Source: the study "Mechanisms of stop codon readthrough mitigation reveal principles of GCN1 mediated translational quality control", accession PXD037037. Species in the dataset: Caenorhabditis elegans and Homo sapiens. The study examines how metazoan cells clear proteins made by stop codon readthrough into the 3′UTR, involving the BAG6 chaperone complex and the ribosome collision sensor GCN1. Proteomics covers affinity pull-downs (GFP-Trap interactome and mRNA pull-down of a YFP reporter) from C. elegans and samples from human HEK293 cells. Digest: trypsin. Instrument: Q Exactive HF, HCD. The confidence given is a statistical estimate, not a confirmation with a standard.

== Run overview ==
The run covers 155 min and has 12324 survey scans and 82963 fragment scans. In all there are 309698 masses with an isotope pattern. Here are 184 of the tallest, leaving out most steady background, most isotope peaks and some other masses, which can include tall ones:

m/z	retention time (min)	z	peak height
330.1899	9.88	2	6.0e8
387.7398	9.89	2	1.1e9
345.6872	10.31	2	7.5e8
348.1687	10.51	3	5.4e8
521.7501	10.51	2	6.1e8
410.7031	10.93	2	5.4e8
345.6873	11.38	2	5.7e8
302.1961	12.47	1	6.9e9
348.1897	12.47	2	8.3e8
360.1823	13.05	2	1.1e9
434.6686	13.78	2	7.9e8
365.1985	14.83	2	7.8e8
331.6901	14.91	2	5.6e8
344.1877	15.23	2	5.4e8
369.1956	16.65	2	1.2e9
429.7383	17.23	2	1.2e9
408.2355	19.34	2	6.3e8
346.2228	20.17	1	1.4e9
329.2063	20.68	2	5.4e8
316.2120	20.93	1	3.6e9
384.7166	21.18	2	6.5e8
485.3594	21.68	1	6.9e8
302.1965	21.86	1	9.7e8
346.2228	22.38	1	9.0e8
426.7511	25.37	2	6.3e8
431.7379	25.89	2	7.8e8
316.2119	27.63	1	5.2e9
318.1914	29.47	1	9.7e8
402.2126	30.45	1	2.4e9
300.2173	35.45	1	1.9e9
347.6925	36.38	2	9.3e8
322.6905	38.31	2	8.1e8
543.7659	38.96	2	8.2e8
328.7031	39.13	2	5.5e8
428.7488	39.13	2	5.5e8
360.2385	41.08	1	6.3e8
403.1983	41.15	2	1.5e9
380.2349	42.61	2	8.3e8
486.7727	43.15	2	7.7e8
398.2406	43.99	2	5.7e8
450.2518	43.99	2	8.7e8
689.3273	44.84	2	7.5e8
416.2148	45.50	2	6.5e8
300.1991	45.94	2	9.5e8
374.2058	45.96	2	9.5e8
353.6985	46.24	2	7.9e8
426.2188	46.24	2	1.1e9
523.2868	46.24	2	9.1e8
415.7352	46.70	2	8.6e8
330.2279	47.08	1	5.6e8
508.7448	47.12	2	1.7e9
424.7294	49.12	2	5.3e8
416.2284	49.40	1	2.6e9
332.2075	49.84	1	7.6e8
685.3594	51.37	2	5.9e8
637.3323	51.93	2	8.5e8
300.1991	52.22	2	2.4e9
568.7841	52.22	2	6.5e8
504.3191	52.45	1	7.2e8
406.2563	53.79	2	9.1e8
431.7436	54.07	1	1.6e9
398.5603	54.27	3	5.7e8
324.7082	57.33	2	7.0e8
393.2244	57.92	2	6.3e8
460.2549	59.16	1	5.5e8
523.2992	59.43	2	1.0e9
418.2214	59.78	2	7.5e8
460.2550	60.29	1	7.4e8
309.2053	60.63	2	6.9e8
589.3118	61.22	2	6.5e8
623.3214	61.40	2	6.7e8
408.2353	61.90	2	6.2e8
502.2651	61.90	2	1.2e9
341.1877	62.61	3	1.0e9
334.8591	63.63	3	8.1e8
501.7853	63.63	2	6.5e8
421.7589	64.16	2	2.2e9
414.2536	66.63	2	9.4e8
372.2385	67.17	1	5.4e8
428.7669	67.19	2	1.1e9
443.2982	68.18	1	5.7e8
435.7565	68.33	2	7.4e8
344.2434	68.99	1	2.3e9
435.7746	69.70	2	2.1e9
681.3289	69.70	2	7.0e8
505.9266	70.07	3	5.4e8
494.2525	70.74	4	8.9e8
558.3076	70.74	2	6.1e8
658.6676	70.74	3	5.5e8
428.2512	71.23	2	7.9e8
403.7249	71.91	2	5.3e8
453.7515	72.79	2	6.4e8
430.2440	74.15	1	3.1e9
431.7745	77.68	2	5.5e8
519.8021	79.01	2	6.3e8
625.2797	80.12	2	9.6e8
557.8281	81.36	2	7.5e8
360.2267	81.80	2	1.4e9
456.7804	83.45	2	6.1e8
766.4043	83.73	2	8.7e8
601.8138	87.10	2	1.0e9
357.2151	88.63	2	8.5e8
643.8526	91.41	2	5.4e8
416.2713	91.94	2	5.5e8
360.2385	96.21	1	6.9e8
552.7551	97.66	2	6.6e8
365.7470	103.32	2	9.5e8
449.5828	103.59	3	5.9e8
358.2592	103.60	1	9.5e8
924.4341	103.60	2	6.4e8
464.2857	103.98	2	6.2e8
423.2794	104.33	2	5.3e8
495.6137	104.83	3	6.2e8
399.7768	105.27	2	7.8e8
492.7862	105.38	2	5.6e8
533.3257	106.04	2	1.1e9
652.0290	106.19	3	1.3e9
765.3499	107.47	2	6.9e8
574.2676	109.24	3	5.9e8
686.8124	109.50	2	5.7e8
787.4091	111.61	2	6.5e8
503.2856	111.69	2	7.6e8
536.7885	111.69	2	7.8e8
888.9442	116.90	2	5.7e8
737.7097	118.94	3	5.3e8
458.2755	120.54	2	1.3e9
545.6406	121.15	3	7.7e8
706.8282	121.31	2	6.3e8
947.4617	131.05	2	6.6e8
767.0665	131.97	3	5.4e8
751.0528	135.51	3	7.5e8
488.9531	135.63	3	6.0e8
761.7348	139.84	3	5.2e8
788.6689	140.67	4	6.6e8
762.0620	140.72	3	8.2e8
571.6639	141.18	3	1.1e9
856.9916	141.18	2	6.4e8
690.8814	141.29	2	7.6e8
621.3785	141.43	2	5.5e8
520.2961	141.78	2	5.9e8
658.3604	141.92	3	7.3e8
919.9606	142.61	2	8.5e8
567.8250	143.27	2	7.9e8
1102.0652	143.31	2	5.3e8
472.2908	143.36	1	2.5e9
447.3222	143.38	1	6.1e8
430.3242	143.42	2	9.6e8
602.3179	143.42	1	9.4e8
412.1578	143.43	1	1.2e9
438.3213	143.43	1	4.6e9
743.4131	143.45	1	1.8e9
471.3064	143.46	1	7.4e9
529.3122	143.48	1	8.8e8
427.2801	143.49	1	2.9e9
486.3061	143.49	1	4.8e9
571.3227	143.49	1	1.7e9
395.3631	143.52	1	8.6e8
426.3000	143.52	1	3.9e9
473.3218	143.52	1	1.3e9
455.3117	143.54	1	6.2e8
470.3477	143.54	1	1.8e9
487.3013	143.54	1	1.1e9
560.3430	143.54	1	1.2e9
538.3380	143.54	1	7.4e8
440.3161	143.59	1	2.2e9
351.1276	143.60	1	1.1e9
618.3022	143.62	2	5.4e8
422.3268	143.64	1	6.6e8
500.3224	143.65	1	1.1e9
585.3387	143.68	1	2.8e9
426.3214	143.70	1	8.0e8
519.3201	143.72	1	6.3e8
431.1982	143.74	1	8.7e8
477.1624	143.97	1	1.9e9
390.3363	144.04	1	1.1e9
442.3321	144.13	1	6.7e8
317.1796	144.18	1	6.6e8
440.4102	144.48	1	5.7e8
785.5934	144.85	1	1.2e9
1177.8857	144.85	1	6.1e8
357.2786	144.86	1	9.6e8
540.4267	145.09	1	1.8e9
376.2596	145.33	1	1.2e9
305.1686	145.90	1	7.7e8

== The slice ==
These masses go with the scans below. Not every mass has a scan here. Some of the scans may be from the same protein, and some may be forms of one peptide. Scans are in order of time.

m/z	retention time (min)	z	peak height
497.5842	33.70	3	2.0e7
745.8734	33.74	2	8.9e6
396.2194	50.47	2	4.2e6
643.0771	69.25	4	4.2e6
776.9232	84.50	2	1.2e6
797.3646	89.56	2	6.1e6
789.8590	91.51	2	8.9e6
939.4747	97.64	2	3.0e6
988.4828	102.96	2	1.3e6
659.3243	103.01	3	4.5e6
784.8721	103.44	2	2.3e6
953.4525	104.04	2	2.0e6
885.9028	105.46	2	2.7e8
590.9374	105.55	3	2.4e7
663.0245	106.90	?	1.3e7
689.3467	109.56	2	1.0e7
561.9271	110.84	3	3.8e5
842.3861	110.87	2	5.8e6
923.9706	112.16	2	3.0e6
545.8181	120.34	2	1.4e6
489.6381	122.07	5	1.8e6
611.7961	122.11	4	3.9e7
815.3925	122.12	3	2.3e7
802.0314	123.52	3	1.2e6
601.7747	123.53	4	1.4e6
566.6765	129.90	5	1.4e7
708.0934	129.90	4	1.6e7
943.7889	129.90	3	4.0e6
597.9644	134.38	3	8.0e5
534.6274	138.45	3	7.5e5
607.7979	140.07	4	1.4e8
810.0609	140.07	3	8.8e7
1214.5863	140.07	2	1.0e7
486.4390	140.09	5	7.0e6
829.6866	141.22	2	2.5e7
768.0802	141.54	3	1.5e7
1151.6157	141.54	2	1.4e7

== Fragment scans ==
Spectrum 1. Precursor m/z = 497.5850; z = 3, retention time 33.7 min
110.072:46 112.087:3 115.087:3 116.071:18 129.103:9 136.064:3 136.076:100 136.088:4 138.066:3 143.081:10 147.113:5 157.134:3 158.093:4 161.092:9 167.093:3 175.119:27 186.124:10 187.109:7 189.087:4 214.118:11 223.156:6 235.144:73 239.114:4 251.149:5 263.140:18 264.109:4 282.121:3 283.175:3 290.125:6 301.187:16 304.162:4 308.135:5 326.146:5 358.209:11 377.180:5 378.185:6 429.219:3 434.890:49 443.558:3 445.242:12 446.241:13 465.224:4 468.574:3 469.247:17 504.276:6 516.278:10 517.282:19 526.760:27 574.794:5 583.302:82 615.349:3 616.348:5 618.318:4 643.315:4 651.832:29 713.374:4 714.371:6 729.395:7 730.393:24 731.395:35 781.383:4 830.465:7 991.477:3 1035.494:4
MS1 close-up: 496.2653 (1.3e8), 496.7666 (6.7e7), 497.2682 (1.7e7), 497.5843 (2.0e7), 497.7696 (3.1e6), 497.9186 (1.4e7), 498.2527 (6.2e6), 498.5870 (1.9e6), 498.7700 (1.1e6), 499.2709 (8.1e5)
Matched peaks: 110.072 imm. H, 112.087 imm. R-NH3, 136.076 imm. Y, 158.093 y1-NH3+, 161.092 a2+, 175.119 y1+, 189.087 b2+, 223.156 int HL-CO, 239.114 int TH, 251.149 int HL, 304.162 y2+, 308.135 b3-H2O+, 326.146 b3+, 434.890 y10+++, 468.574 y11+++, 469.247 y7++, 504.276 y4+, 526.760 y8++, 574.794 y9-NH3++, 583.302 y9++, 618.318 y5+, 643.315 y10-NH3++, 651.832 y10++, 781.383 y6+, 1035.494 y8-NH3+
What it could be:
* STHLDRYNSIER (0.99)

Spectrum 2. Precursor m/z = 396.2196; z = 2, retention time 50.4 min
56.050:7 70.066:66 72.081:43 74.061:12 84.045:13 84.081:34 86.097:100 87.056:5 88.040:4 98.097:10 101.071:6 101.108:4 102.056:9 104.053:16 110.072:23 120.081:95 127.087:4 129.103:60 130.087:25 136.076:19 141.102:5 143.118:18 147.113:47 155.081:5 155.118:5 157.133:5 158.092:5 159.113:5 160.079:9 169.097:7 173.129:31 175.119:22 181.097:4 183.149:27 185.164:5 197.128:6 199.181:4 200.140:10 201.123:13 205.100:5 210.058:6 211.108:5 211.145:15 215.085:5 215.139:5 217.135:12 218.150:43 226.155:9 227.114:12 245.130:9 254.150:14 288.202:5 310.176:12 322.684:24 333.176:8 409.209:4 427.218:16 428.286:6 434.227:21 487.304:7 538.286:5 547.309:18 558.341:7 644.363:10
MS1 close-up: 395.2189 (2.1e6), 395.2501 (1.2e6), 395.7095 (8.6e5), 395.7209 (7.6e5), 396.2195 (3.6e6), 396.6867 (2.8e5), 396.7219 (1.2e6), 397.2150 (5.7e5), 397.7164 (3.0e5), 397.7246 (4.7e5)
Matched peaks: 70.066 imm. P, 74.061 imm. T, 84.081 imm. K-NH3, 86.097 imm. L/I, 88.040 imm. D, 101.108 imm. K, 120.081 imm. F, 129.103 y1-H2O+, 130.087 y1-NH3+, 147.113 y1+, 183.149 int PI-CO, 197.128 int IT-H2O, 200.140 y2-H2O+, 201.123 y2-NH3+, 211.145 int PI, 215.139 int IT, 217.135 a2+, 218.150 y2+, 245.130 b2+, 322.684 y6++, 333.176 y3+, 427.218 int PITD, 434.227 y4+, 547.309 y5+, 644.363 y6+
What it could be:
* FPITDAK (0.99)

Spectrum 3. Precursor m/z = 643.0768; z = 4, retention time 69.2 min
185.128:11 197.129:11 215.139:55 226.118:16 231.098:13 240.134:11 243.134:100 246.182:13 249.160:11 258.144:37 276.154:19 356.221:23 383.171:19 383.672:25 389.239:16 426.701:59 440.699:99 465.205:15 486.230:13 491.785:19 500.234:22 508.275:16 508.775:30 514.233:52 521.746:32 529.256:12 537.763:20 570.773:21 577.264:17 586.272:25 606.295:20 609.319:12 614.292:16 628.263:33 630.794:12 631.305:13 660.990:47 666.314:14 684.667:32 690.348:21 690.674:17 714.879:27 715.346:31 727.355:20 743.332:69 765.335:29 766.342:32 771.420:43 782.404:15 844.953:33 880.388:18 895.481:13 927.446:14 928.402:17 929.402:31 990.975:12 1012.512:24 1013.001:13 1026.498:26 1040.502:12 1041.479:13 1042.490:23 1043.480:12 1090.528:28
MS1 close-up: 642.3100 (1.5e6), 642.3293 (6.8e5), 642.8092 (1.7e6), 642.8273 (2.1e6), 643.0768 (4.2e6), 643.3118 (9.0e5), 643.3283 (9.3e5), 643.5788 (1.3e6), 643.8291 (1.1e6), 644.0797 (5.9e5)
Matched peaks: 185.128 int LA, 215.139 int LE-CO, 243.134 int LE, 258.144 y2-H2O+, 276.154 y2+, 389.239 y3+, 440.699 b7++, 486.230 b4+, 514.233 b8++, 570.773 b9++, 606.295 b10++, 609.319 y15+++, 614.292 b5+, 660.990 b16+++, 684.667 b17+++, 714.879 y12++, 727.355 b18+++, 743.332 b6+, 771.420 y13++, 844.953 y14++, 880.388 b7+, 990.975 b16++, 1026.498 b17++, 1090.528 b18++
What it could be:
* AREEQEHFLAVQREEQAQLEK as its M+1 isotope (0.99)

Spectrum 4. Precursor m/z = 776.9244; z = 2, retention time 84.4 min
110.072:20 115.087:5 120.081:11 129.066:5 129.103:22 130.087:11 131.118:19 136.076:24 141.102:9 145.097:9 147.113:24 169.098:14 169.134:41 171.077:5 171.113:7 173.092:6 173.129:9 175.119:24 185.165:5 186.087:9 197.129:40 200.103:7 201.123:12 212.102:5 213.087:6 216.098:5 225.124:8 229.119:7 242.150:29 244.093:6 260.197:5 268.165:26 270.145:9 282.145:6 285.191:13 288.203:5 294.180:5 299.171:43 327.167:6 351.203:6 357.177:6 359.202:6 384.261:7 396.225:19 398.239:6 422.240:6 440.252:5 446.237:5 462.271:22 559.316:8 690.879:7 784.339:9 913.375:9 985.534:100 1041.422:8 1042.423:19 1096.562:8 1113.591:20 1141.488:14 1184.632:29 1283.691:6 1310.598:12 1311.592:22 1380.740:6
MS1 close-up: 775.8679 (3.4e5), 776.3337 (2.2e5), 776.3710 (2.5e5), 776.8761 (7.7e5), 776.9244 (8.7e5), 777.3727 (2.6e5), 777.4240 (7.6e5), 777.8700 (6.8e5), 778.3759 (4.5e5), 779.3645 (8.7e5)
Matched peaks: 145.097 a2+, 173.092 b2+, 175.119 y1+, 242.150 a3+, 268.165 int APV, 270.145 b3+, 299.171 int VAQ, 327.167 int QPT, 351.203 b4-H2O+, 359.202 y3+, 396.225 int PVAQ, 422.240 b5-H2O+, 440.252 b5+, 446.237 y4+, 559.316 y5+, 690.879 y13++, 985.534 y9+, 1096.562 y10-NH3+, 1113.591 y10+, 1184.632 y11+, 1283.691 y12+, 1380.740 y13+
What it could be:
* TAPVAQPTVELSPSR (0.99)

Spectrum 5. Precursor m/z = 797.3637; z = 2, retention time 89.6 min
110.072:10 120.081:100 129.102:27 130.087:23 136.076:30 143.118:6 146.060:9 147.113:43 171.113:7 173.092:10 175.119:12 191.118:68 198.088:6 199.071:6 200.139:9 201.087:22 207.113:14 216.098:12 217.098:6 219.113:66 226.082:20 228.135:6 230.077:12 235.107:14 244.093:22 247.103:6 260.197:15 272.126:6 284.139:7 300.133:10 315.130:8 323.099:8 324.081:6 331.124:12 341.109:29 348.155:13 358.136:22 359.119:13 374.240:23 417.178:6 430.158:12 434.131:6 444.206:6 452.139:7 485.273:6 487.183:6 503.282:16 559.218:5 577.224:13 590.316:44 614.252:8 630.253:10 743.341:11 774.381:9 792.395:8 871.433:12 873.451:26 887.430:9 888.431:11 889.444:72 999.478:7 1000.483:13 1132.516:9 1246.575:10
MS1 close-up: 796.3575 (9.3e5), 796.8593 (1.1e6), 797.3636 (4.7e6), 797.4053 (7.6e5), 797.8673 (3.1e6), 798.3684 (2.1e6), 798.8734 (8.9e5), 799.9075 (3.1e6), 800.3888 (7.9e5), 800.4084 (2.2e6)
Matched peaks: 120.081 imm. F, 129.102 y1-H2O+, 130.087 y1-NH3+, 147.113 y1+, 173.092 int AE-CO, 191.118 a2+, 200.139 int NI-CO, 201.087 int AE, 216.098 int EN-CO, 219.113 b2+, 226.082 int EN-H2O, 228.135 int NI, 230.077 int ND, 244.093 int EN, 260.197 y2+, 300.133 int PW[+15.9949], 315.130 int AEN, 331.124 int SEN, 341.109 int END-H2O, 348.155 b3+, 358.136 int NDQ, 359.119 int END, 374.240 y3+, 430.158 int AEND, 444.206 int SENI, 485.273 y4-H2O+, 503.282 y4+, 559.218 b5-H2O+, 577.224 b5+, 590.316 y5+, 630.253 int PW[+15.9949]SEN, 743.341 int PW[+15.9949]SENI, 774.381 y6-H2O+, 792.395 y6+, 871.433 y7-H2O+, 889.444 y7+, 999.478 y8-H2O+, 1000.483 y8-NH3+, 1132.516 y9+, 1246.575 y10+
What it could be:
* FAENDQPW[+15.9949]SENIK (0.70)

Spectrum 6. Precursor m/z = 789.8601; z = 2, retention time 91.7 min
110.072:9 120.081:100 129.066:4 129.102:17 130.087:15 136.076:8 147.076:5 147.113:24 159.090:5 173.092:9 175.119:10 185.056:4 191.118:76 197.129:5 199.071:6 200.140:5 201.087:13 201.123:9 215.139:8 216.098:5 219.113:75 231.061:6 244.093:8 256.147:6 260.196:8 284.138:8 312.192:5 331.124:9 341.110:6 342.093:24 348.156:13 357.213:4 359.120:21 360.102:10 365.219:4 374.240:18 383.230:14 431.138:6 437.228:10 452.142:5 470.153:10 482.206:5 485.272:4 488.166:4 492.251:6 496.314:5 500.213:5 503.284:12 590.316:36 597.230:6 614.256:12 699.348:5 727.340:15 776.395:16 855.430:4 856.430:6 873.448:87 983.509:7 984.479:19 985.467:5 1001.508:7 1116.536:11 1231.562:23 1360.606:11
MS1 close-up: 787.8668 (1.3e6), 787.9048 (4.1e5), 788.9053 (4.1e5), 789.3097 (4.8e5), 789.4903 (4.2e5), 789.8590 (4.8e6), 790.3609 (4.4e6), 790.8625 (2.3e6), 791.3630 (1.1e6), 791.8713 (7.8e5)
Matched peaks: 120.081 imm. F, 129.102 y1-H2O+, 130.087 y1-NH3+, 147.113 y1+, 159.090 imm. W, 173.092 int AE-CO, 191.118 a2+, 201.087 int AE, 216.098 int DQ-CO, 219.113 b2+, 231.061 int N[+0.9840]D, 244.093 int DQ, 256.147 int PW-CO, 260.196 y2+, 284.138 int PW, 331.124 int SEN, 342.093 int EN[+0.9840]D-H2O, 348.156 b3+, 357.213 y3-NH3+, 359.120 int N[+0.9840]DQ, 360.102 int EN[+0.9840]D, 374.240 y3+, 437.228 y7++, 485.272 y4-H2O+, 488.166 int EN[+0.9840]DQ, 492.251 y8-H2O++, 500.213 int PWSE, 503.284 y4+, 590.316 y5+, 614.256 int PWSEN, 727.340 int PWSENI, 776.395 y6+, 855.430 y7-H2O+, 856.430 y7-NH3+, 873.448 y7+, 984.479 y8-NH3+, 1001.508 y8+, 1116.536 y9+, 1231.562 y10+, 1360.606 y11+
What it could be:
* FAEN[+0.9840]DQPWSENIK (0.99)

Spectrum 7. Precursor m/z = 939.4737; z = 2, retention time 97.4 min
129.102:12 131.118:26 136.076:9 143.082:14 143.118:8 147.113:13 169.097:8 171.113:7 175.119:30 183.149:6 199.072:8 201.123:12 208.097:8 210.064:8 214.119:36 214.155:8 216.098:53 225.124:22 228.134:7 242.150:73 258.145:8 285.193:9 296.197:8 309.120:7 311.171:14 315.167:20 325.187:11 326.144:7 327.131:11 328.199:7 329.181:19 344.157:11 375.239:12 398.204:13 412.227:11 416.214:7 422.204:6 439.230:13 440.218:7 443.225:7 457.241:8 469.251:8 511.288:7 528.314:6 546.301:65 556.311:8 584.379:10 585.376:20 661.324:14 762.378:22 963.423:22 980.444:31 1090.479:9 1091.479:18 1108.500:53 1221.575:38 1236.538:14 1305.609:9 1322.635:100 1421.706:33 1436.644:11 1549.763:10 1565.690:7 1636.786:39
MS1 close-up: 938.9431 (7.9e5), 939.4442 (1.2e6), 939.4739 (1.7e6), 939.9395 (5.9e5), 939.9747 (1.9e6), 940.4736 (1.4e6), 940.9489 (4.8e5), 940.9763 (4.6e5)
Matched peaks: 175.119 y1+, 201.123 int VT, 214.155 a2+, 216.098 int QS, 225.124 b2-NH3+, 228.134 int QV, 242.150 b2+, 311.171 b3-H2O+, 315.167 int SQV, 326.144 int QSQ-H2O, 329.181 b3+, 344.157 int QSQ, 375.239 y3+, 416.214 int SQVT, 439.230 b4-H2O+, 440.218 b4-NH3+, 443.225 int QSQV, 457.241 b4+, 528.314 a5+, 546.301 y5+, 556.311 b5+, 661.324 y6+, 762.378 y7+, 963.423 y8-NH3+, 980.444 y8+, 1090.479 y9-H2O+, 1091.479 y9-NH3+, 1108.500 y9+, 1221.575 y10+, 1305.609 y11-NH3+, 1322.635 y11+, 1421.706 y12+, 1549.763 y13+, 1636.786 y14+
What it could be:
* LQSQVTLQW[+31.9898]TDGNTVR (0.90)

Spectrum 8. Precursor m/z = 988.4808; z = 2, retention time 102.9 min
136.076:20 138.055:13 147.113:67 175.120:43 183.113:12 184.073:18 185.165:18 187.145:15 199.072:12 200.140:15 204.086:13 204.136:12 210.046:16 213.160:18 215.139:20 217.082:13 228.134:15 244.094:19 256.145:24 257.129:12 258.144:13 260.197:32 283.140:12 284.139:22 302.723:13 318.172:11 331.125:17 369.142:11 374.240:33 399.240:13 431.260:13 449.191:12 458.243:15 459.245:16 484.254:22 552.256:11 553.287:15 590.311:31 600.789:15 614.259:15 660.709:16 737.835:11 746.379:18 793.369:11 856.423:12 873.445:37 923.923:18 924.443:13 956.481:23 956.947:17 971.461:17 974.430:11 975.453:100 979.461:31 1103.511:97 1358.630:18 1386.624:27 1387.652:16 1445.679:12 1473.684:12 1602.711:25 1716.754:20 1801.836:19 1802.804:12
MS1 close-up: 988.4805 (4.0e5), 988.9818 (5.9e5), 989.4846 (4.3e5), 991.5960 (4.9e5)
Compared with scan 6, this peptide measures about 397.24 Da heavier. The peaks in common include scan 6's y1+, y2+, y3+, y5+ and y7+.
Matched peaks: 147.113 y1+, 199.072 int SE-H2O, 200.140 int NI-CO, 215.139 a2+, 217.082 int SE, 228.134 int NI, 244.094 int EN, 256.145 int PW-CO, 260.197 y2+, 284.139 int PW, 331.125 int SEN, 374.240 y3+, 399.240 b3+, 552.256 b9++, 590.311 y5+, 600.789 b10++, 614.259 int PWSEN, 746.379 b6+, 856.423 y7-NH3+, 873.445 y7+, 975.453 b8+, 979.461 precursor-H2O++, 1103.511 b9+, 1386.624 b11+, 1445.679 a12+, 1473.684 b12+, 1602.711 b13+, 1716.754 b14+
What it could be:
* EIRFAENDQPWSENIK (0.99)

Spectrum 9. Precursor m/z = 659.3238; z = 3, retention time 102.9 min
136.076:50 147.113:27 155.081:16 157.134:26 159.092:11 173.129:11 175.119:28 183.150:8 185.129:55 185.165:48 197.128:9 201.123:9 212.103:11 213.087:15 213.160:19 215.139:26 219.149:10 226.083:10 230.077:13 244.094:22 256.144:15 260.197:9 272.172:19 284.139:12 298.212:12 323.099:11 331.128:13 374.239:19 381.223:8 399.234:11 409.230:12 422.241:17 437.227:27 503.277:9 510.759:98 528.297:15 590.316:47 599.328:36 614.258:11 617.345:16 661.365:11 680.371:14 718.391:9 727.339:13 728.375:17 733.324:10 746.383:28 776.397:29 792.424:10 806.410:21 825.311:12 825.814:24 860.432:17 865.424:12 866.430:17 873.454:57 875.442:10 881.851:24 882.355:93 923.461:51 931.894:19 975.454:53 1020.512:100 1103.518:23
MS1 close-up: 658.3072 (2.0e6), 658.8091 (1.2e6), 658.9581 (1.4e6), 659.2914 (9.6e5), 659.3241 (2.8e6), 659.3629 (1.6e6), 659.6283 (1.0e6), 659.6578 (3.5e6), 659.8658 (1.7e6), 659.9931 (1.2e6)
Same neutral mass as scan 8, at another charge and at about the same time. The peaks in common include scan 8's b6+, b8+, b9+, y1+, y2+, y3+, y5+ and y7+.
Matched peaks: 147.113 y1+, 159.092 imm. W, 215.139 a2+, 260.197 y2+, 331.128 int SEN, 374.239 y3+, 381.223 b3-H2O+, 399.234 b3+, 437.227 y7++, 503.277 y4+, 528.297 b4-H2O+, 590.316 y5+, 599.328 b5-H2O+, 614.258 int PWSEN, 617.345 b5+, 718.391 a6+, 727.339 int PWSENI, 728.375 b6-H2O+, 746.383 b6+, 776.397 y6+, 860.432 b7+, 873.454 y7+, 975.454 b8+, 1103.518 b9+
What it could be:
* EIRFAENDQPWSENIK (0.99)

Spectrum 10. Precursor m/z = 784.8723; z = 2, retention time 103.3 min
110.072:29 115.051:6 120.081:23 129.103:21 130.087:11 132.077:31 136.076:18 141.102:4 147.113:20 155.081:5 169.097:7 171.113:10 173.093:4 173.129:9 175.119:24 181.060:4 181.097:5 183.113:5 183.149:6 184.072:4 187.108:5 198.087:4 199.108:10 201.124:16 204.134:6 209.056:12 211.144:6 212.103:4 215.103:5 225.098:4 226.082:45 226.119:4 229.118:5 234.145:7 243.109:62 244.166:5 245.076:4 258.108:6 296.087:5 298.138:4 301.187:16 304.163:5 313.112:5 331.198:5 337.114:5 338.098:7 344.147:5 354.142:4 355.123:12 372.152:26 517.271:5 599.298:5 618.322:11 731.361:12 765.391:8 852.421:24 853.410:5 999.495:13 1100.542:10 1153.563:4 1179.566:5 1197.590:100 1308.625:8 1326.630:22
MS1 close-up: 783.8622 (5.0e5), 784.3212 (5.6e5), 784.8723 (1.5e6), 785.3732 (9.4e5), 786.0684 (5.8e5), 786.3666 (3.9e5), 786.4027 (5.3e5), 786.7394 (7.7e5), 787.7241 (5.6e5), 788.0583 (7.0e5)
Matched peaks: 120.081 imm. F, 171.113 int PT-CO, 175.119 y1+, 181.097 int PT-H2O, 199.108 int PT, 201.124 int VE-CO, 225.098 b2-H2O+, 226.082 b2-NH3+, 229.118 int VE, 243.109 b2+, 258.108 int QE, 304.163 y2+, 354.142 b3-H2O+, 355.123 b3-NH3+, 372.152 b3+, 517.271 y4+, 599.298 y10++, 618.322 y5+, 765.391 y6+, 852.421 y7+, 999.495 y8+, 1100.542 y9+, 1179.566 y10-H2O+, 1197.590 y10+, 1308.625 y11-H2O+, 1326.630 y11+
What it could be:
* NQEPTFSFTNVER (0.99)

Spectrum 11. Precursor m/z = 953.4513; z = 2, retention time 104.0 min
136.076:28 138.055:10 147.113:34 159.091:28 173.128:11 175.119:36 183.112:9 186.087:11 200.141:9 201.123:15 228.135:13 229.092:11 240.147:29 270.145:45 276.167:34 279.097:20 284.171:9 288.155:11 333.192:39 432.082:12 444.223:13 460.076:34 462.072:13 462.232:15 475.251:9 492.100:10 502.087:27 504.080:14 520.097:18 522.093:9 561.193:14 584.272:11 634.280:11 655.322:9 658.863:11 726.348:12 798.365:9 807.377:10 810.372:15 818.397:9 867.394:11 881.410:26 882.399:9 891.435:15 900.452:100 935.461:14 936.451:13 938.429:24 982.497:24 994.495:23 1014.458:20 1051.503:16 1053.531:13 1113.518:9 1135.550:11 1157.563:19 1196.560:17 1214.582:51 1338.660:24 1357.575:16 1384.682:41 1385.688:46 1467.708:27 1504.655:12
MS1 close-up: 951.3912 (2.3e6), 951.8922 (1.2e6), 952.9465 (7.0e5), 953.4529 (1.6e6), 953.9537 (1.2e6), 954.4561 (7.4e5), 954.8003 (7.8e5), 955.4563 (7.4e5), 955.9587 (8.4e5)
Matched peaks: 147.113 y1+, 173.128 a2+, 183.112 b2-H2O+, 200.141 y2-H2O+, 201.123 b2+, 270.145 b3-H2O+, 288.155 b3+, 475.251 y5+, 1014.458 y10+, 1113.518 y11+, 1357.575 y13+, 1504.655 y14+
What it could be:
* ISSIFDEVSEAHDDAAAK as its M+1 isotope (0.99)

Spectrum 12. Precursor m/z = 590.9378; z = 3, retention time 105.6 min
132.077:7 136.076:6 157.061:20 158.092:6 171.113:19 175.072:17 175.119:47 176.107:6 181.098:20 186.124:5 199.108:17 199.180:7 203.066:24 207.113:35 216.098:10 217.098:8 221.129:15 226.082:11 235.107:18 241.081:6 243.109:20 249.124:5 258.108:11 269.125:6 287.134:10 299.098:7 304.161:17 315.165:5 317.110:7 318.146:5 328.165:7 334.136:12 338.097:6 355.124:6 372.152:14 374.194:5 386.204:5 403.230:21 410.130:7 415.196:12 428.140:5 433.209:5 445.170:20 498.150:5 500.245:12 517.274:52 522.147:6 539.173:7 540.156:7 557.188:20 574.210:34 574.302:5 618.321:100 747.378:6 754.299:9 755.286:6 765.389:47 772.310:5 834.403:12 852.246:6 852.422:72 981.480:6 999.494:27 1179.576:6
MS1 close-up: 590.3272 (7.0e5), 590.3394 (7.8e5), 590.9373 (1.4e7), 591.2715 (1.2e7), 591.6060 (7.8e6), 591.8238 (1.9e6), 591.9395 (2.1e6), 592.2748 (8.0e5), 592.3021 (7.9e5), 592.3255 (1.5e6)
Against scan 10, this peptide measures about 202.06 Da heavier. Recurring here: scan 10's y1+, y2+, y4+, y5+, y6+, y7+ and y8+. Shifted by that mass: scan 10's b2+ to 445.170 (b4+ here), b3+ to 574.210 (b5+ here).
Matched peaks: 158.092 y1-NH3+, 171.113 int PT-CO, 175.072 a2+, 175.119 y1+, 181.098 int PT-H2O, 199.108 int PT, 203.066 b2+, 207.113 int FS-CO, 216.098 int TN, 217.098 int FS-H2O, 221.129 int TF-CO, 235.107 int FS, 243.109 int NQ, 249.124 int TF, 258.108 int QE, 287.134 y2-NH3+, 299.098 b3-H2O+, 304.161 y2+, 315.165 int TNV, 317.110 b3+, 372.152 int NQE, 374.194 y6-H2O++, 386.204 y3-NH3+, 403.230 y3+, 428.140 b4-NH3+, 433.209 int PTFS, 445.170 b4+, 500.245 y8++, 517.274 y4+, 557.188 b5-NH3+, 574.210 b5+, 618.321 y5+, 747.378 y6-H2O+, 754.299 b7-H2O+, 755.286 b7-NH3+, 765.389 y6+, 772.310 b7+, 852.422 y7+, 981.480 y8-H2O+, 999.494 y8+, 1179.576 y10-H2O+
What it could be:
* SDNQEPTFSFTNVER (0.99)

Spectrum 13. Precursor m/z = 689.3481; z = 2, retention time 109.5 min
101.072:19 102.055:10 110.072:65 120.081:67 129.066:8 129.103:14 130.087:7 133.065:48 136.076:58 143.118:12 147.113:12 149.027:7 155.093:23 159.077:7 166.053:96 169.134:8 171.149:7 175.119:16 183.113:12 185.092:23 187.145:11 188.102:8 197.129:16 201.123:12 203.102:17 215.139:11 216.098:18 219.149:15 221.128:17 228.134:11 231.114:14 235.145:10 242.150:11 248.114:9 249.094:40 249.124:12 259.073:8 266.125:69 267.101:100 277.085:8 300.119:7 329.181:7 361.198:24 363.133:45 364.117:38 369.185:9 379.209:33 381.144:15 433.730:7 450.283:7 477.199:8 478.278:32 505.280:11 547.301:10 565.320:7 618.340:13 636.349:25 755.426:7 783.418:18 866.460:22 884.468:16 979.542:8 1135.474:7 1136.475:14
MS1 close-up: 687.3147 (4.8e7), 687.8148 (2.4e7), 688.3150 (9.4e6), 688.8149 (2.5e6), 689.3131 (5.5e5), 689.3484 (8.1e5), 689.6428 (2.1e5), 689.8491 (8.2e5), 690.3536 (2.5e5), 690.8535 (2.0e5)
Matched peaks: 101.072 imm. Q, 102.055 y1-CH4SO+, 110.072 imm. H, 120.081 imm. F, 159.077 int SA, 166.053 y1+, 187.145 int TL-CO, 188.102 int NT-CO, 197.129 int TL-H2O, 203.102 y2-CH4SO+, 215.139 int TL, 216.098 int NT, 221.128 int FT-CO, 228.134 int LN, 231.114 int FT-H2O, 242.150 int QL, 248.114 b2-H2O+, 249.124 int FT, 266.125 b2+, 267.101 y2+, 329.181 int TLN, 361.198 b3-H2O+, 363.133 y3-H2O+, 364.117 y3-NH3+, 379.209 b3+, 381.144 y3+, 433.730 b8-H2O++, 450.283 a4+, 477.199 y4-NH3+, 478.278 b4+, 547.301 b5-H2O+, 618.340 b6-H2O+, 636.349 b6+, 755.426 a7+, 783.418 b7+, 866.460 b8-H2O+, 884.468 b8+, 979.542 b9-H2O+
What it could be:
* HQLVSAFTLNTM[+15.9949] (0.99)

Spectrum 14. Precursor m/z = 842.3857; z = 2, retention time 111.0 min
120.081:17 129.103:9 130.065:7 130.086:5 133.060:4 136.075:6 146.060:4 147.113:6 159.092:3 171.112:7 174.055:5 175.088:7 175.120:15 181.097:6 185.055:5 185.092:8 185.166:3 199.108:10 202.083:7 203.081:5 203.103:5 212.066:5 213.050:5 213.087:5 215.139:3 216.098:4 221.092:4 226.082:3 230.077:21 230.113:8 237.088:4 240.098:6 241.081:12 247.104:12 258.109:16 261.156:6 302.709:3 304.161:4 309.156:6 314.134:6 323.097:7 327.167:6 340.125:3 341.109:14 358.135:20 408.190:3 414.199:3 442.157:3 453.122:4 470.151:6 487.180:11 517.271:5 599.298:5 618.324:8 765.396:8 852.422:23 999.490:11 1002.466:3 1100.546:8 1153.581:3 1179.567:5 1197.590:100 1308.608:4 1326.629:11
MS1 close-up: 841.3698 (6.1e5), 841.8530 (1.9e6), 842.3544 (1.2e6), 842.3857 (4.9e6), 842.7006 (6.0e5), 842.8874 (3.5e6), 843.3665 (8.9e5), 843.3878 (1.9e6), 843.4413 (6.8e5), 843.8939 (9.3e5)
Against scan 12, the neutral mass is about 87.03 Da lighter. Shared peaks include scan 12's y1+, y2+, y4+, y5+, y6+, y7+ and y8+. Shifted by that mass: scan 12's b3+ to 230.077 (b2+ here), b4+ to 358.135 (b3+ here), b5+ to 487.180 (b4+ here).
Matched peaks: 120.081 imm. F, 171.112 int PT-CO, 175.120 y1+, 181.097 int PT-H2O, 199.108 int PT, 202.083 a2+, 212.066 b2-H2O+, 213.050 b2-NH3+, 216.098 int TN, 230.077 b2+, 230.113 int QE-CO, 240.098 int QE-H2O, 258.109 int QE, 304.161 y2+, 340.125 b3-H2O+, 341.109 b3-NH3+, 358.135 b3+, 470.151 b4-NH3+, 487.180 b4+, 517.271 y4+, 599.298 y10++, 618.324 y5+, 765.396 y6+, 852.422 y7+, 999.490 y8+, 1100.546 y9+, 1179.567 y10-H2O+, 1197.590 y10+, 1308.608 y11-H2O+, 1326.629 y11+
What it could be:
* DNQEPTFSFTNVER (0.99)

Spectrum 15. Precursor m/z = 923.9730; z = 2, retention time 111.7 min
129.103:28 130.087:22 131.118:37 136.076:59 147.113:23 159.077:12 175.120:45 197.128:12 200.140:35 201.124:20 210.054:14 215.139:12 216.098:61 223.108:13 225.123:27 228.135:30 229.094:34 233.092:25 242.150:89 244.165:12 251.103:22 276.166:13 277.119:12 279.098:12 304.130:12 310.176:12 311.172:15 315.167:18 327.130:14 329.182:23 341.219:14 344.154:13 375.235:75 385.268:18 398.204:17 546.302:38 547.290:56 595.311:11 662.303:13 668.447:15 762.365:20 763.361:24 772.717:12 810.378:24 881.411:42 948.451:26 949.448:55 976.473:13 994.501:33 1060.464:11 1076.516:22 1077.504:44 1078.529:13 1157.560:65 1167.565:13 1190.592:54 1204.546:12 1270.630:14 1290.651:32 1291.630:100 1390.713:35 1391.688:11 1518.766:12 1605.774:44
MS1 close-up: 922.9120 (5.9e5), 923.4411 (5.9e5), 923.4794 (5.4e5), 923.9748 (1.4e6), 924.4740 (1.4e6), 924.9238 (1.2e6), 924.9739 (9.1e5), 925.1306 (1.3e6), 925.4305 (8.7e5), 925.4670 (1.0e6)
Relative to scan 7, this peptide measures about 31.00 Da lighter. Shared peaks include that scan's b2+, b3+, y1+ and y3+. Moved by the same mass: that scan's y8+ to 949.448, y9+ to 1077.504, y10+ to 1190.592, y11+ to 1291.630, y12+ to 1390.713.
Matched peaks: 175.120 y1+, 197.128 int TL-H2O, 200.140 int QV-CO, 201.124 int VT, 215.139 int TL, 216.098 int QS, 225.123 b2-NH3+, 228.135 int QV, 242.150 b2+, 311.172 b3-H2O+, 315.167 int SQV, 329.182 b3+, 375.235 y3+, 547.290 y5+, 662.303 y6+, 763.361 y7+, 949.448 y8+, 1060.464 y9-NH3+, 1077.504 y9+, 1190.592 y10+, 1291.630 y11+, 1390.713 y12+, 1518.766 y13+, 1605.774 y14+
What it could be:
* LQSQVTLQWTDGN[+0.9840]TVR (0.98)

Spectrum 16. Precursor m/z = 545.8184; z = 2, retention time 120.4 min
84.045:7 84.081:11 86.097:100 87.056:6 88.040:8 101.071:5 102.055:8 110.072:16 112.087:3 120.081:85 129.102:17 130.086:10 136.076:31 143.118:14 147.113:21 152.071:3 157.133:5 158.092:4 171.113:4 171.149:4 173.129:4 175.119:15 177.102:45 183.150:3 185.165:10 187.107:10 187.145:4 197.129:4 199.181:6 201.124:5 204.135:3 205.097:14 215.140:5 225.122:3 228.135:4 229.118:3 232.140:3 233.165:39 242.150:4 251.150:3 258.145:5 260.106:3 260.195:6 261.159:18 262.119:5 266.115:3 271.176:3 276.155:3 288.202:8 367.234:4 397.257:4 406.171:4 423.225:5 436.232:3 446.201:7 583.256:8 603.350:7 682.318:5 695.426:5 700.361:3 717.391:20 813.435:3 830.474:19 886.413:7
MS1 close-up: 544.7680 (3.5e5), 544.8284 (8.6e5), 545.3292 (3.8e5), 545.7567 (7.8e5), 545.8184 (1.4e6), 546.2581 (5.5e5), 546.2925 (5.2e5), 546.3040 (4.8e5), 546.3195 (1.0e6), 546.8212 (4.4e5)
Matched peaks: 84.045 imm. E-H2O, 86.097 imm. L/I, 87.056 imm. N, 102.055 imm. E, 112.087 imm. R-NH3, 120.081 imm. F, 158.092 y1-NH3+, 175.119 y1+, 187.107 int SV, 201.124 int VE-CO, 228.135 int IN, 229.118 int VE, 233.165 a2+, 261.159 b2+, 271.176 y2-NH3+, 288.202 y2+, 603.350 y5+, 700.361 y6-NH3+, 717.391 y6+, 830.474 y7+
What it could be:
* FLINSVELR (0.99)

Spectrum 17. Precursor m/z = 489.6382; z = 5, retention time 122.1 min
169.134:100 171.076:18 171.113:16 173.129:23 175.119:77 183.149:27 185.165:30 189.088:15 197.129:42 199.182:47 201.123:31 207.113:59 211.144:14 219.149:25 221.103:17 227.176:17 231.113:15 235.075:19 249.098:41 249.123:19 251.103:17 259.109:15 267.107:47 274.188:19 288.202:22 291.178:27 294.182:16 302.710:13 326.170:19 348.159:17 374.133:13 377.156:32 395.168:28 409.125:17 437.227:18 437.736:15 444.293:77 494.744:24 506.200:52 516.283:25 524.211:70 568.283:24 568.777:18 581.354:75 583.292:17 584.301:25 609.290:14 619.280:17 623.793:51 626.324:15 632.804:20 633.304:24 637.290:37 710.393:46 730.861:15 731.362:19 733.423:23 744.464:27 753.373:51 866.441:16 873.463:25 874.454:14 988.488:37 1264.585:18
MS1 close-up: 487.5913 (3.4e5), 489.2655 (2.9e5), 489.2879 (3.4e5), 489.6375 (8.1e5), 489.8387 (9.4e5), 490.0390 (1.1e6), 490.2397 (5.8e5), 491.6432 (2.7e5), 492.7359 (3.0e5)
Matched peaks: 169.134 int PV-CO, 171.113 int GL, 173.129 int LS-CO, 175.119 y1+, 197.129 int PV, 199.182 int LL-CO, 201.123 int LS, 227.176 int LL, 235.075 int SM[+15.9949], 249.098 b2-H2O+, 267.107 b2+, 274.188 y2+, 291.178 y5++, 326.170 int PVE, 348.159 int LSM[+15.9949], 377.156 b3-H2O+, 395.168 b3+, 437.227 y7++, 444.293 y4+, 494.744 y8++, 506.200 b4-H2O+, 524.211 b4+, 568.283 y9++, 581.354 y5+, 619.280 b5-H2O+, 623.793 y10-H2O++, 632.804 y10++, 633.304 y10++ M+1, 637.290 b5+, 710.393 y6+, 730.861 y12++, 731.362 y12++ M+1, 873.463 y7+, 988.488 y8+, 1264.585 y10+
What it could be:
* EHQELLSM[+15.9949]PVEFDYEHGLVR (0.99)

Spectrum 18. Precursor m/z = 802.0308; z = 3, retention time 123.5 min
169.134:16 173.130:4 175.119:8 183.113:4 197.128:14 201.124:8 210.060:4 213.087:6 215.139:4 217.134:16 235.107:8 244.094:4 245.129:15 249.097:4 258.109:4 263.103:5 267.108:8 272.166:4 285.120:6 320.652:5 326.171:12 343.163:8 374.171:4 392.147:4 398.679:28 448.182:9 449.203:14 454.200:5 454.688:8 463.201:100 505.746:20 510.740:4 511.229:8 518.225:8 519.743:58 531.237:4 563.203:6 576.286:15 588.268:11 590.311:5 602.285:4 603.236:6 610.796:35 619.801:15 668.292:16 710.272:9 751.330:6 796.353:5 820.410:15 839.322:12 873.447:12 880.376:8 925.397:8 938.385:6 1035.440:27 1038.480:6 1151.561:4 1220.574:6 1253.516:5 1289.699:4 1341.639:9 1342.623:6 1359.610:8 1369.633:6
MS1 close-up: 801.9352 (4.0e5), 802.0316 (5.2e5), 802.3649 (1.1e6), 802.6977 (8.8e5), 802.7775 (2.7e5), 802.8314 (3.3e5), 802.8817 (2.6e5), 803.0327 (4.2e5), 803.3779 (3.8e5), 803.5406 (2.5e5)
Matched peaks: 169.134 int PV-CO, 173.130 int LS-CO, 183.113 int LS-H2O, 197.128 int PV, 201.124 int LS, 235.107 int FD-CO, 258.109 int QE, 263.103 int FD, 267.108 y2-H2O+, 285.120 y2+, 326.171 int PVE, 392.147 int EFD, 398.679 b6++, 448.182 y3+, 454.200 b7-H2O++, 454.688 b7-NH3++, 463.201 b7++, 510.740 b8-H2O++, 511.229 b8-NH3++, 518.225 y8++, 519.743 b8++, 531.237 b4+, 563.203 y4+, 576.286 b9++, 588.268 int PVEFD, 610.796 b10-H2O++, 619.801 b10++, 668.292 b5+, 710.272 y5+, 751.330 int PVEFDY, 796.353 b6+, 839.322 y6+, 925.397 b7+, 938.385 y7+, 1035.440 y8+, 1038.480 b8+, 1151.561 b9+, 1220.574 b10-H2O+, 1253.516 y10+, 1341.639 a11+, 1369.633 b11+
What it could be:
* MNREHQELLSMPVEFDYEH (0.99)

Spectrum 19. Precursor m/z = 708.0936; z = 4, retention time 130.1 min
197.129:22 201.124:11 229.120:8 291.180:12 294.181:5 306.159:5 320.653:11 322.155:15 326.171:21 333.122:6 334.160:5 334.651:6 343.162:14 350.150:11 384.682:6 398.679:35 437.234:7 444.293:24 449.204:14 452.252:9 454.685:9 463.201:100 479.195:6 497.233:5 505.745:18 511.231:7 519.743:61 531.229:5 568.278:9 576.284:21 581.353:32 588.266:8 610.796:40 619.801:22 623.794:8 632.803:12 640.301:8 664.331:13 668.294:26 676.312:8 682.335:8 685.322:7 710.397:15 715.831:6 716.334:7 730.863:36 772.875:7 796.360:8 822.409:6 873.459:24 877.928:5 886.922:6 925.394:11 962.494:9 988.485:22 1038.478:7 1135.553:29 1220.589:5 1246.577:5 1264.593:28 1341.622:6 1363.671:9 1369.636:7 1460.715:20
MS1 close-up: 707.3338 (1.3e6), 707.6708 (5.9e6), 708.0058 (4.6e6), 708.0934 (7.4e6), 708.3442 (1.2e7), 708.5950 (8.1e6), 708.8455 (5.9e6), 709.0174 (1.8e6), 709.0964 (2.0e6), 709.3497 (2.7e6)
Relative to scan 18, the neutral mass is about 425.27 Da heavier. Recurring here: scan 18's b6++, b7+, b7++, b8+, b8++, b9++, b10++ and b11+. Shifted by that mass: scan 18's y2+ to 710.397 (y6+ here), y3+ to 873.459 (y7+ here), y4+ to 988.485 (y8+ here), y5+ to 1135.553 (y9+ here), y6+ to 1264.593 (y10+ here).
Matched peaks: 197.129 int PV, 201.124 int LS, 229.120 int VE, 291.180 y5++, 326.171 int PVE, 334.651 b5++, 398.679 b6++, 437.234 y7++, 444.293 y4+, 454.685 b7-NH3++, 463.201 b7++, 511.231 b8-NH3++, 519.743 b8++, 568.278 y9++, 576.284 b9++, 581.353 y5+, 588.266 int PVEFD, 610.796 b10-H2O++, 619.801 b10++, 623.794 y10-H2O++, 632.803 y10++, 640.301 a5+, 668.294 b5+, 676.312 b11-H2O++, 682.335 y11++, 685.322 b11++, 710.397 y6+, 730.863 y12++, 873.459 y7+, 925.394 b7+, 988.485 y8+, 1038.478 b8+, 1135.553 y9+, 1220.589 b10-H2O+, 1246.577 y10-H2O+, 1264.593 y10+, 1363.671 y11+, 1369.636 b11+, 1460.715 y12+
What it could be:
* MNREHQELLSMPVEFDYEHGLVR (0.99)

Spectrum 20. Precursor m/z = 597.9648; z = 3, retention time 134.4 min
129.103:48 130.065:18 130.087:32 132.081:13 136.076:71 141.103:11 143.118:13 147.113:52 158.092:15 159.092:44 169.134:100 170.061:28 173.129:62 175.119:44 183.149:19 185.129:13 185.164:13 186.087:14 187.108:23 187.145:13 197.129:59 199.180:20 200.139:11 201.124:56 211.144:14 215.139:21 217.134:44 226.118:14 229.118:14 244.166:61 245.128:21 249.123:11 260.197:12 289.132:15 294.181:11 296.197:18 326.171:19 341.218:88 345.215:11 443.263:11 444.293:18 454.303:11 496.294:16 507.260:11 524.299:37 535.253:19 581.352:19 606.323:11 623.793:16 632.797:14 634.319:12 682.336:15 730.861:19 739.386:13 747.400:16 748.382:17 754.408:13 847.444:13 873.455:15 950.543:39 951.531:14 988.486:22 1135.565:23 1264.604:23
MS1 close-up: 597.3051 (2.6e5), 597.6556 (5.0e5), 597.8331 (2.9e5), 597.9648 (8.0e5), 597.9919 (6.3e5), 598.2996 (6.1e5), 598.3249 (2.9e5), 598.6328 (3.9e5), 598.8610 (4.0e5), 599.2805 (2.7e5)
Relative to scan 19, the neutral mass is about 1037.47 Da lighter. Recurring here: scan 19's y4+, y5+, y7+, y8+, y10+, y10++, y11++ and y12++.
Matched peaks: 136.076 imm. Y, 158.092 y1-NH3+, 173.129 a2+, 175.119 y1+, 201.124 b2+, 326.171 int PVE, 444.293 y4+, 581.352 y5+, 623.793 y10-H2O++, 632.797 y10++, 682.336 y11++, 730.861 y12++, 873.455 y7+, 988.486 y8+, 1264.604 y10+
What it could be:
* LSMPVEFDYEHGLVR (0.99)

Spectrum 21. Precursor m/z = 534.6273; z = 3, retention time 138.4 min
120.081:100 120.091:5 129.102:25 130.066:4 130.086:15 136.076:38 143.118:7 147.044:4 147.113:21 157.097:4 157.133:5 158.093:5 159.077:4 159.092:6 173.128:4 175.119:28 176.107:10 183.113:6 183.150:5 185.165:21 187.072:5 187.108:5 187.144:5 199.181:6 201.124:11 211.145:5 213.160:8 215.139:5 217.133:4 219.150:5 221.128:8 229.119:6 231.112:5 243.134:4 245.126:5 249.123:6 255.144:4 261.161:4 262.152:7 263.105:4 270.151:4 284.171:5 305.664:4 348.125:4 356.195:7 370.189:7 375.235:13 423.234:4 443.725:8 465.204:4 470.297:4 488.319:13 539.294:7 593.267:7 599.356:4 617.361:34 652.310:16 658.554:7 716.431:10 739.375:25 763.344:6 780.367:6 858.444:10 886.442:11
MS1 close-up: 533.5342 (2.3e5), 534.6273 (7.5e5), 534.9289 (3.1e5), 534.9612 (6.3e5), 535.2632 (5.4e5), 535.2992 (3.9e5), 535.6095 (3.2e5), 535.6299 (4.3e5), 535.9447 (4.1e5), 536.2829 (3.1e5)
Matched peaks: 120.081 imm. F, 158.093 y1-NH3+, 159.077 int DA-CO, 173.128 int IS-CO, 175.119 y1+, 183.113 int IS-H2O, 187.072 int DA, 201.124 int IS, 215.139 int EL-CO, 229.119 int ID, 243.134 int EL, 245.126 y2-NH3+, 262.152 y2+, 270.151 b5++, 370.189 b7++, 375.235 y3+, 443.725 b8++, 488.319 y4+, 539.294 b5+, 599.356 y5-H2O+, 617.361 y5+, 716.431 y6+, 739.375 b7+, 858.444 a8+, 886.442 b8+
What it could be:
* PGRIDAEFVELISR (0.99)

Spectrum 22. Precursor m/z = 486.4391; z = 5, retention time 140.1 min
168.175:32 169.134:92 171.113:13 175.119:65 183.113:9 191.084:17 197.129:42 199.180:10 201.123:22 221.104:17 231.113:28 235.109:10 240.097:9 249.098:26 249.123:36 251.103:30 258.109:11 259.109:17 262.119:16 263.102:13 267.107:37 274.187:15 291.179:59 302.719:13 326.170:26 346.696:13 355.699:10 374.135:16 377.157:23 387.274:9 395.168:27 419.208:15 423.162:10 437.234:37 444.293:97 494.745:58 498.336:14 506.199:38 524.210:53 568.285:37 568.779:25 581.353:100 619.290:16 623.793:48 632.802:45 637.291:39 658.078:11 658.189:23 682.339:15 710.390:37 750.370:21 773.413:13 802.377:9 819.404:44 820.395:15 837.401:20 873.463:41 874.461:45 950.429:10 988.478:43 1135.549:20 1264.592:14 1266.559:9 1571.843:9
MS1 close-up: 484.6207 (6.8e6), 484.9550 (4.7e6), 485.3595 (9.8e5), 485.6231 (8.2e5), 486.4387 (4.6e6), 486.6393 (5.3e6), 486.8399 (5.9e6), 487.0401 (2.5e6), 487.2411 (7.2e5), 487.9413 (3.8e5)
Compared with scan 17, the neutral mass is about 16.00 Da lighter. Recurring here: that scan's y6+, y7+, y7++, y8+, y8++, y9++, y10+ and y10++.
Matched peaks: 169.134 int PV-CO, 171.113 int GL, 175.119 y1+, 183.113 int LS-H2O, 197.129 int PV, 201.123 int LS, 235.109 int FD-CO, 240.097 int QE-H2O, 249.098 b2-H2O+, 258.109 int QE, 263.102 int FD, 267.107 b2+, 274.187 y2+, 291.179 y5++, 326.170 int PVE, 346.696 y6-H2O++, 355.699 y6++, 377.157 b3-H2O+, 387.274 y3+, 395.168 b3+, 419.208 b7++, 437.234 y7++, 444.293 y4+, 494.745 y8++, 506.199 b4-H2O+, 524.210 b4+, 568.285 y9++, 581.353 y5+, 619.290 b5-H2O+, 623.793 y10-H2O++, 632.802 y10++, 637.291 b5+, 682.339 y11++, 710.390 y6+, 750.370 b6+, 819.404 b7-H2O+, 820.395 b7-NH3+, 837.401 b7+, 873.463 y7+, 874.461 y7+ M+1, 950.429 b8-H2O+, 988.478 y8+, 1135.549 y9+, 1264.592 y10+
What it could be:
* EHQELLSMPVEFDYEHGLVR (0.99)

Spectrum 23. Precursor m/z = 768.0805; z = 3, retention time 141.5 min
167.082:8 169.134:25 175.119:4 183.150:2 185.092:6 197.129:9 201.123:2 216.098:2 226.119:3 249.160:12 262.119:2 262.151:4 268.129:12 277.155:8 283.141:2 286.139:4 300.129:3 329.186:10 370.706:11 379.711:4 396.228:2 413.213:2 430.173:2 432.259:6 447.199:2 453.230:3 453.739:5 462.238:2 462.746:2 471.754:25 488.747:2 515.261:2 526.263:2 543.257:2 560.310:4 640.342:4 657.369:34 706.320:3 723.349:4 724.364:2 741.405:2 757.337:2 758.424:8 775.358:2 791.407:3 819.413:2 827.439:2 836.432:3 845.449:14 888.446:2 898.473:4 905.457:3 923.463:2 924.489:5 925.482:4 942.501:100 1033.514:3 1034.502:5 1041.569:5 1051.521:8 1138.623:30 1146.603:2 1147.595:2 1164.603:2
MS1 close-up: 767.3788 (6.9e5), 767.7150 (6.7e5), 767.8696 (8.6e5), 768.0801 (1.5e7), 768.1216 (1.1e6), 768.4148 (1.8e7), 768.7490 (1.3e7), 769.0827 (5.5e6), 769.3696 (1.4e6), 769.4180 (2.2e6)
Matched peaks: 167.082 int PS-H2O, 169.134 int PV-CO, 175.119 y1+, 185.092 int PS, 197.129 int PV, 201.123 int LS, 216.098 int SAG, 226.119 int PQ, 249.160 a2+, 262.119 int FN, 262.151 y2+, 268.129 int PST-H2O, 277.155 b2+, 283.141 int PQG, 286.139 int PST, 300.129 int NGQ, 329.186 y6++, 370.706 y7-H2O++, 379.711 y7++, 396.228 a3+, 413.213 int NGQL, 432.259 y4+, 447.199 int FNGQ, 462.746 y9-H2O++, 471.754 y9++, 560.310 y5+, 640.342 y6-NH3+, 657.369 y6+, 706.320 b6-NH3+, 723.349 b6+, 827.439 y8-H2O+, 836.432 b7+, 845.449 y8+, 905.457 b8-H2O+, 923.463 b8+, 924.489 y9-H2O+, 925.482 y9-NH3+, 942.501 y9+, 1033.514 b10-H2O+, 1034.502 b10-NH3+, 1041.569 y10+, 1051.521 b10+, 1138.623 y11+, 1146.603 b11-H2O+, 1164.603 b11+
What it could be:
* YLFNGQLSAGLPVPSTPQGISR (0.99)

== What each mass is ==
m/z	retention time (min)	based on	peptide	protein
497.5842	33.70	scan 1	STHLDRYNSIER	vit-6
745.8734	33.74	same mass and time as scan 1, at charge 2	STHLDRYNSIER	vit-6
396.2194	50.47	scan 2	FPITDAK	Solute carrier organic anion transporter family member (O62421)
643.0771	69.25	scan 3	AREEQEHFLAVQREEQAQLEK as its M+1 isotope	icp-1
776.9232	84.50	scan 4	TAPVAQPTVELSPSR	icp-1
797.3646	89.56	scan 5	FAENDQPW[+15.9949]SENIK (uncertain)	vit-6, if the peptide is right
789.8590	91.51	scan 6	FAEN[+0.9840]DQPWSENIK	vit-6
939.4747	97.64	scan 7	LQSQVTLQW[+31.9898]TDGNTVR	vit-6
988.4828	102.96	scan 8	EIRFAENDQPWSENIK	vit-6
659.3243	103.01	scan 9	EIRFAENDQPWSENIK	vit-6
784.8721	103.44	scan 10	NQEPTFSFTNVER	vit-6
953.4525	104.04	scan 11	ISSIFDEVSEAHDDAAAK as its M+1 isotope	icp-1
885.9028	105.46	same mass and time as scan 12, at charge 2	SDNQEPTFSFTNVER	vit-6
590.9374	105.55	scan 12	SDNQEPTFSFTNVER	vit-6
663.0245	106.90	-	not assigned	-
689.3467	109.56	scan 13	HQLVSAFTLNTM[+15.9949]	vit-6
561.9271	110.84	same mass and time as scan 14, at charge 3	DNQEPTFSFTNVER	vit-6
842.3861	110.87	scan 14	DNQEPTFSFTNVER	vit-6
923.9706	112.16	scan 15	LQSQVTLQWTDGN[+0.9840]TVR	vit-6
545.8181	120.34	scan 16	FLINSVELR	vit-6
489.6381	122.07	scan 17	EHQELLSM[+15.9949]PVEFDYEHGLVR	vit-6
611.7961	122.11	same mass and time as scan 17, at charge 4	EHQELLSM[+15.9949]PVEFDYEHGLVR	vit-6
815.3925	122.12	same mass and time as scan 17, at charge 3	EHQELLSM[+15.9949]PVEFDYEHGLVR	vit-6
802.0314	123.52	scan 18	MNREHQELLSMPVEFDYEH	vit-6
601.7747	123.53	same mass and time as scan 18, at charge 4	MNREHQELLSMPVEFDYEH	vit-6
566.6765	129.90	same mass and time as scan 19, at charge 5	MNREHQELLSMPVEFDYEHGLVR	vit-6
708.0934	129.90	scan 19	MNREHQELLSMPVEFDYEHGLVR	vit-6
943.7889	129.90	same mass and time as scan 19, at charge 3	MNREHQELLSMPVEFDYEHGLVR	vit-6
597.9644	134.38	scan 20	LSMPVEFDYEHGLVR	vit-6
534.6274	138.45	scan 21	PGRIDAEFVELISR	icp-1
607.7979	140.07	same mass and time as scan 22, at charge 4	EHQELLSMPVEFDYEHGLVR	vit-6
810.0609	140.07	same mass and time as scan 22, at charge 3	EHQELLSMPVEFDYEHGLVR	vit-6
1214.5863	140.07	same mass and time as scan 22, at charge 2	EHQELLSMPVEFDYEHGLVR	vit-6
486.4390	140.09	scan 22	EHQELLSMPVEFDYEHGLVR	vit-6
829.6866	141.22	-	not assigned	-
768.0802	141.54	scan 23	YLFNGQLSAGLPVPSTPQGISR	vit-6
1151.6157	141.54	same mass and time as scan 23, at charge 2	YLFNGQLSAGLPVPSTPQGISR	vit-6

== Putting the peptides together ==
- Scans 1, 6, 7, 8, 9, 10, 12, 13, 14, 15, 16, 17, 18, 19, 20, 22 and 23: 14 peptides of Vitellogenin-6 (vit-6, P18948). These scans cover residues 16-27, 42-79, 111-149, 172-186, 260-268 and 280-291 of its 1651 residues. Scan 5 may belong here too.
- Scans 3, 4, 11 and 21: 4 peptides of Incenp-like protein ICP-1 (icp-1, G5EE37). These scans cover residues 26-43, 76-89, 342-356 and 455-475 of its 622 residues.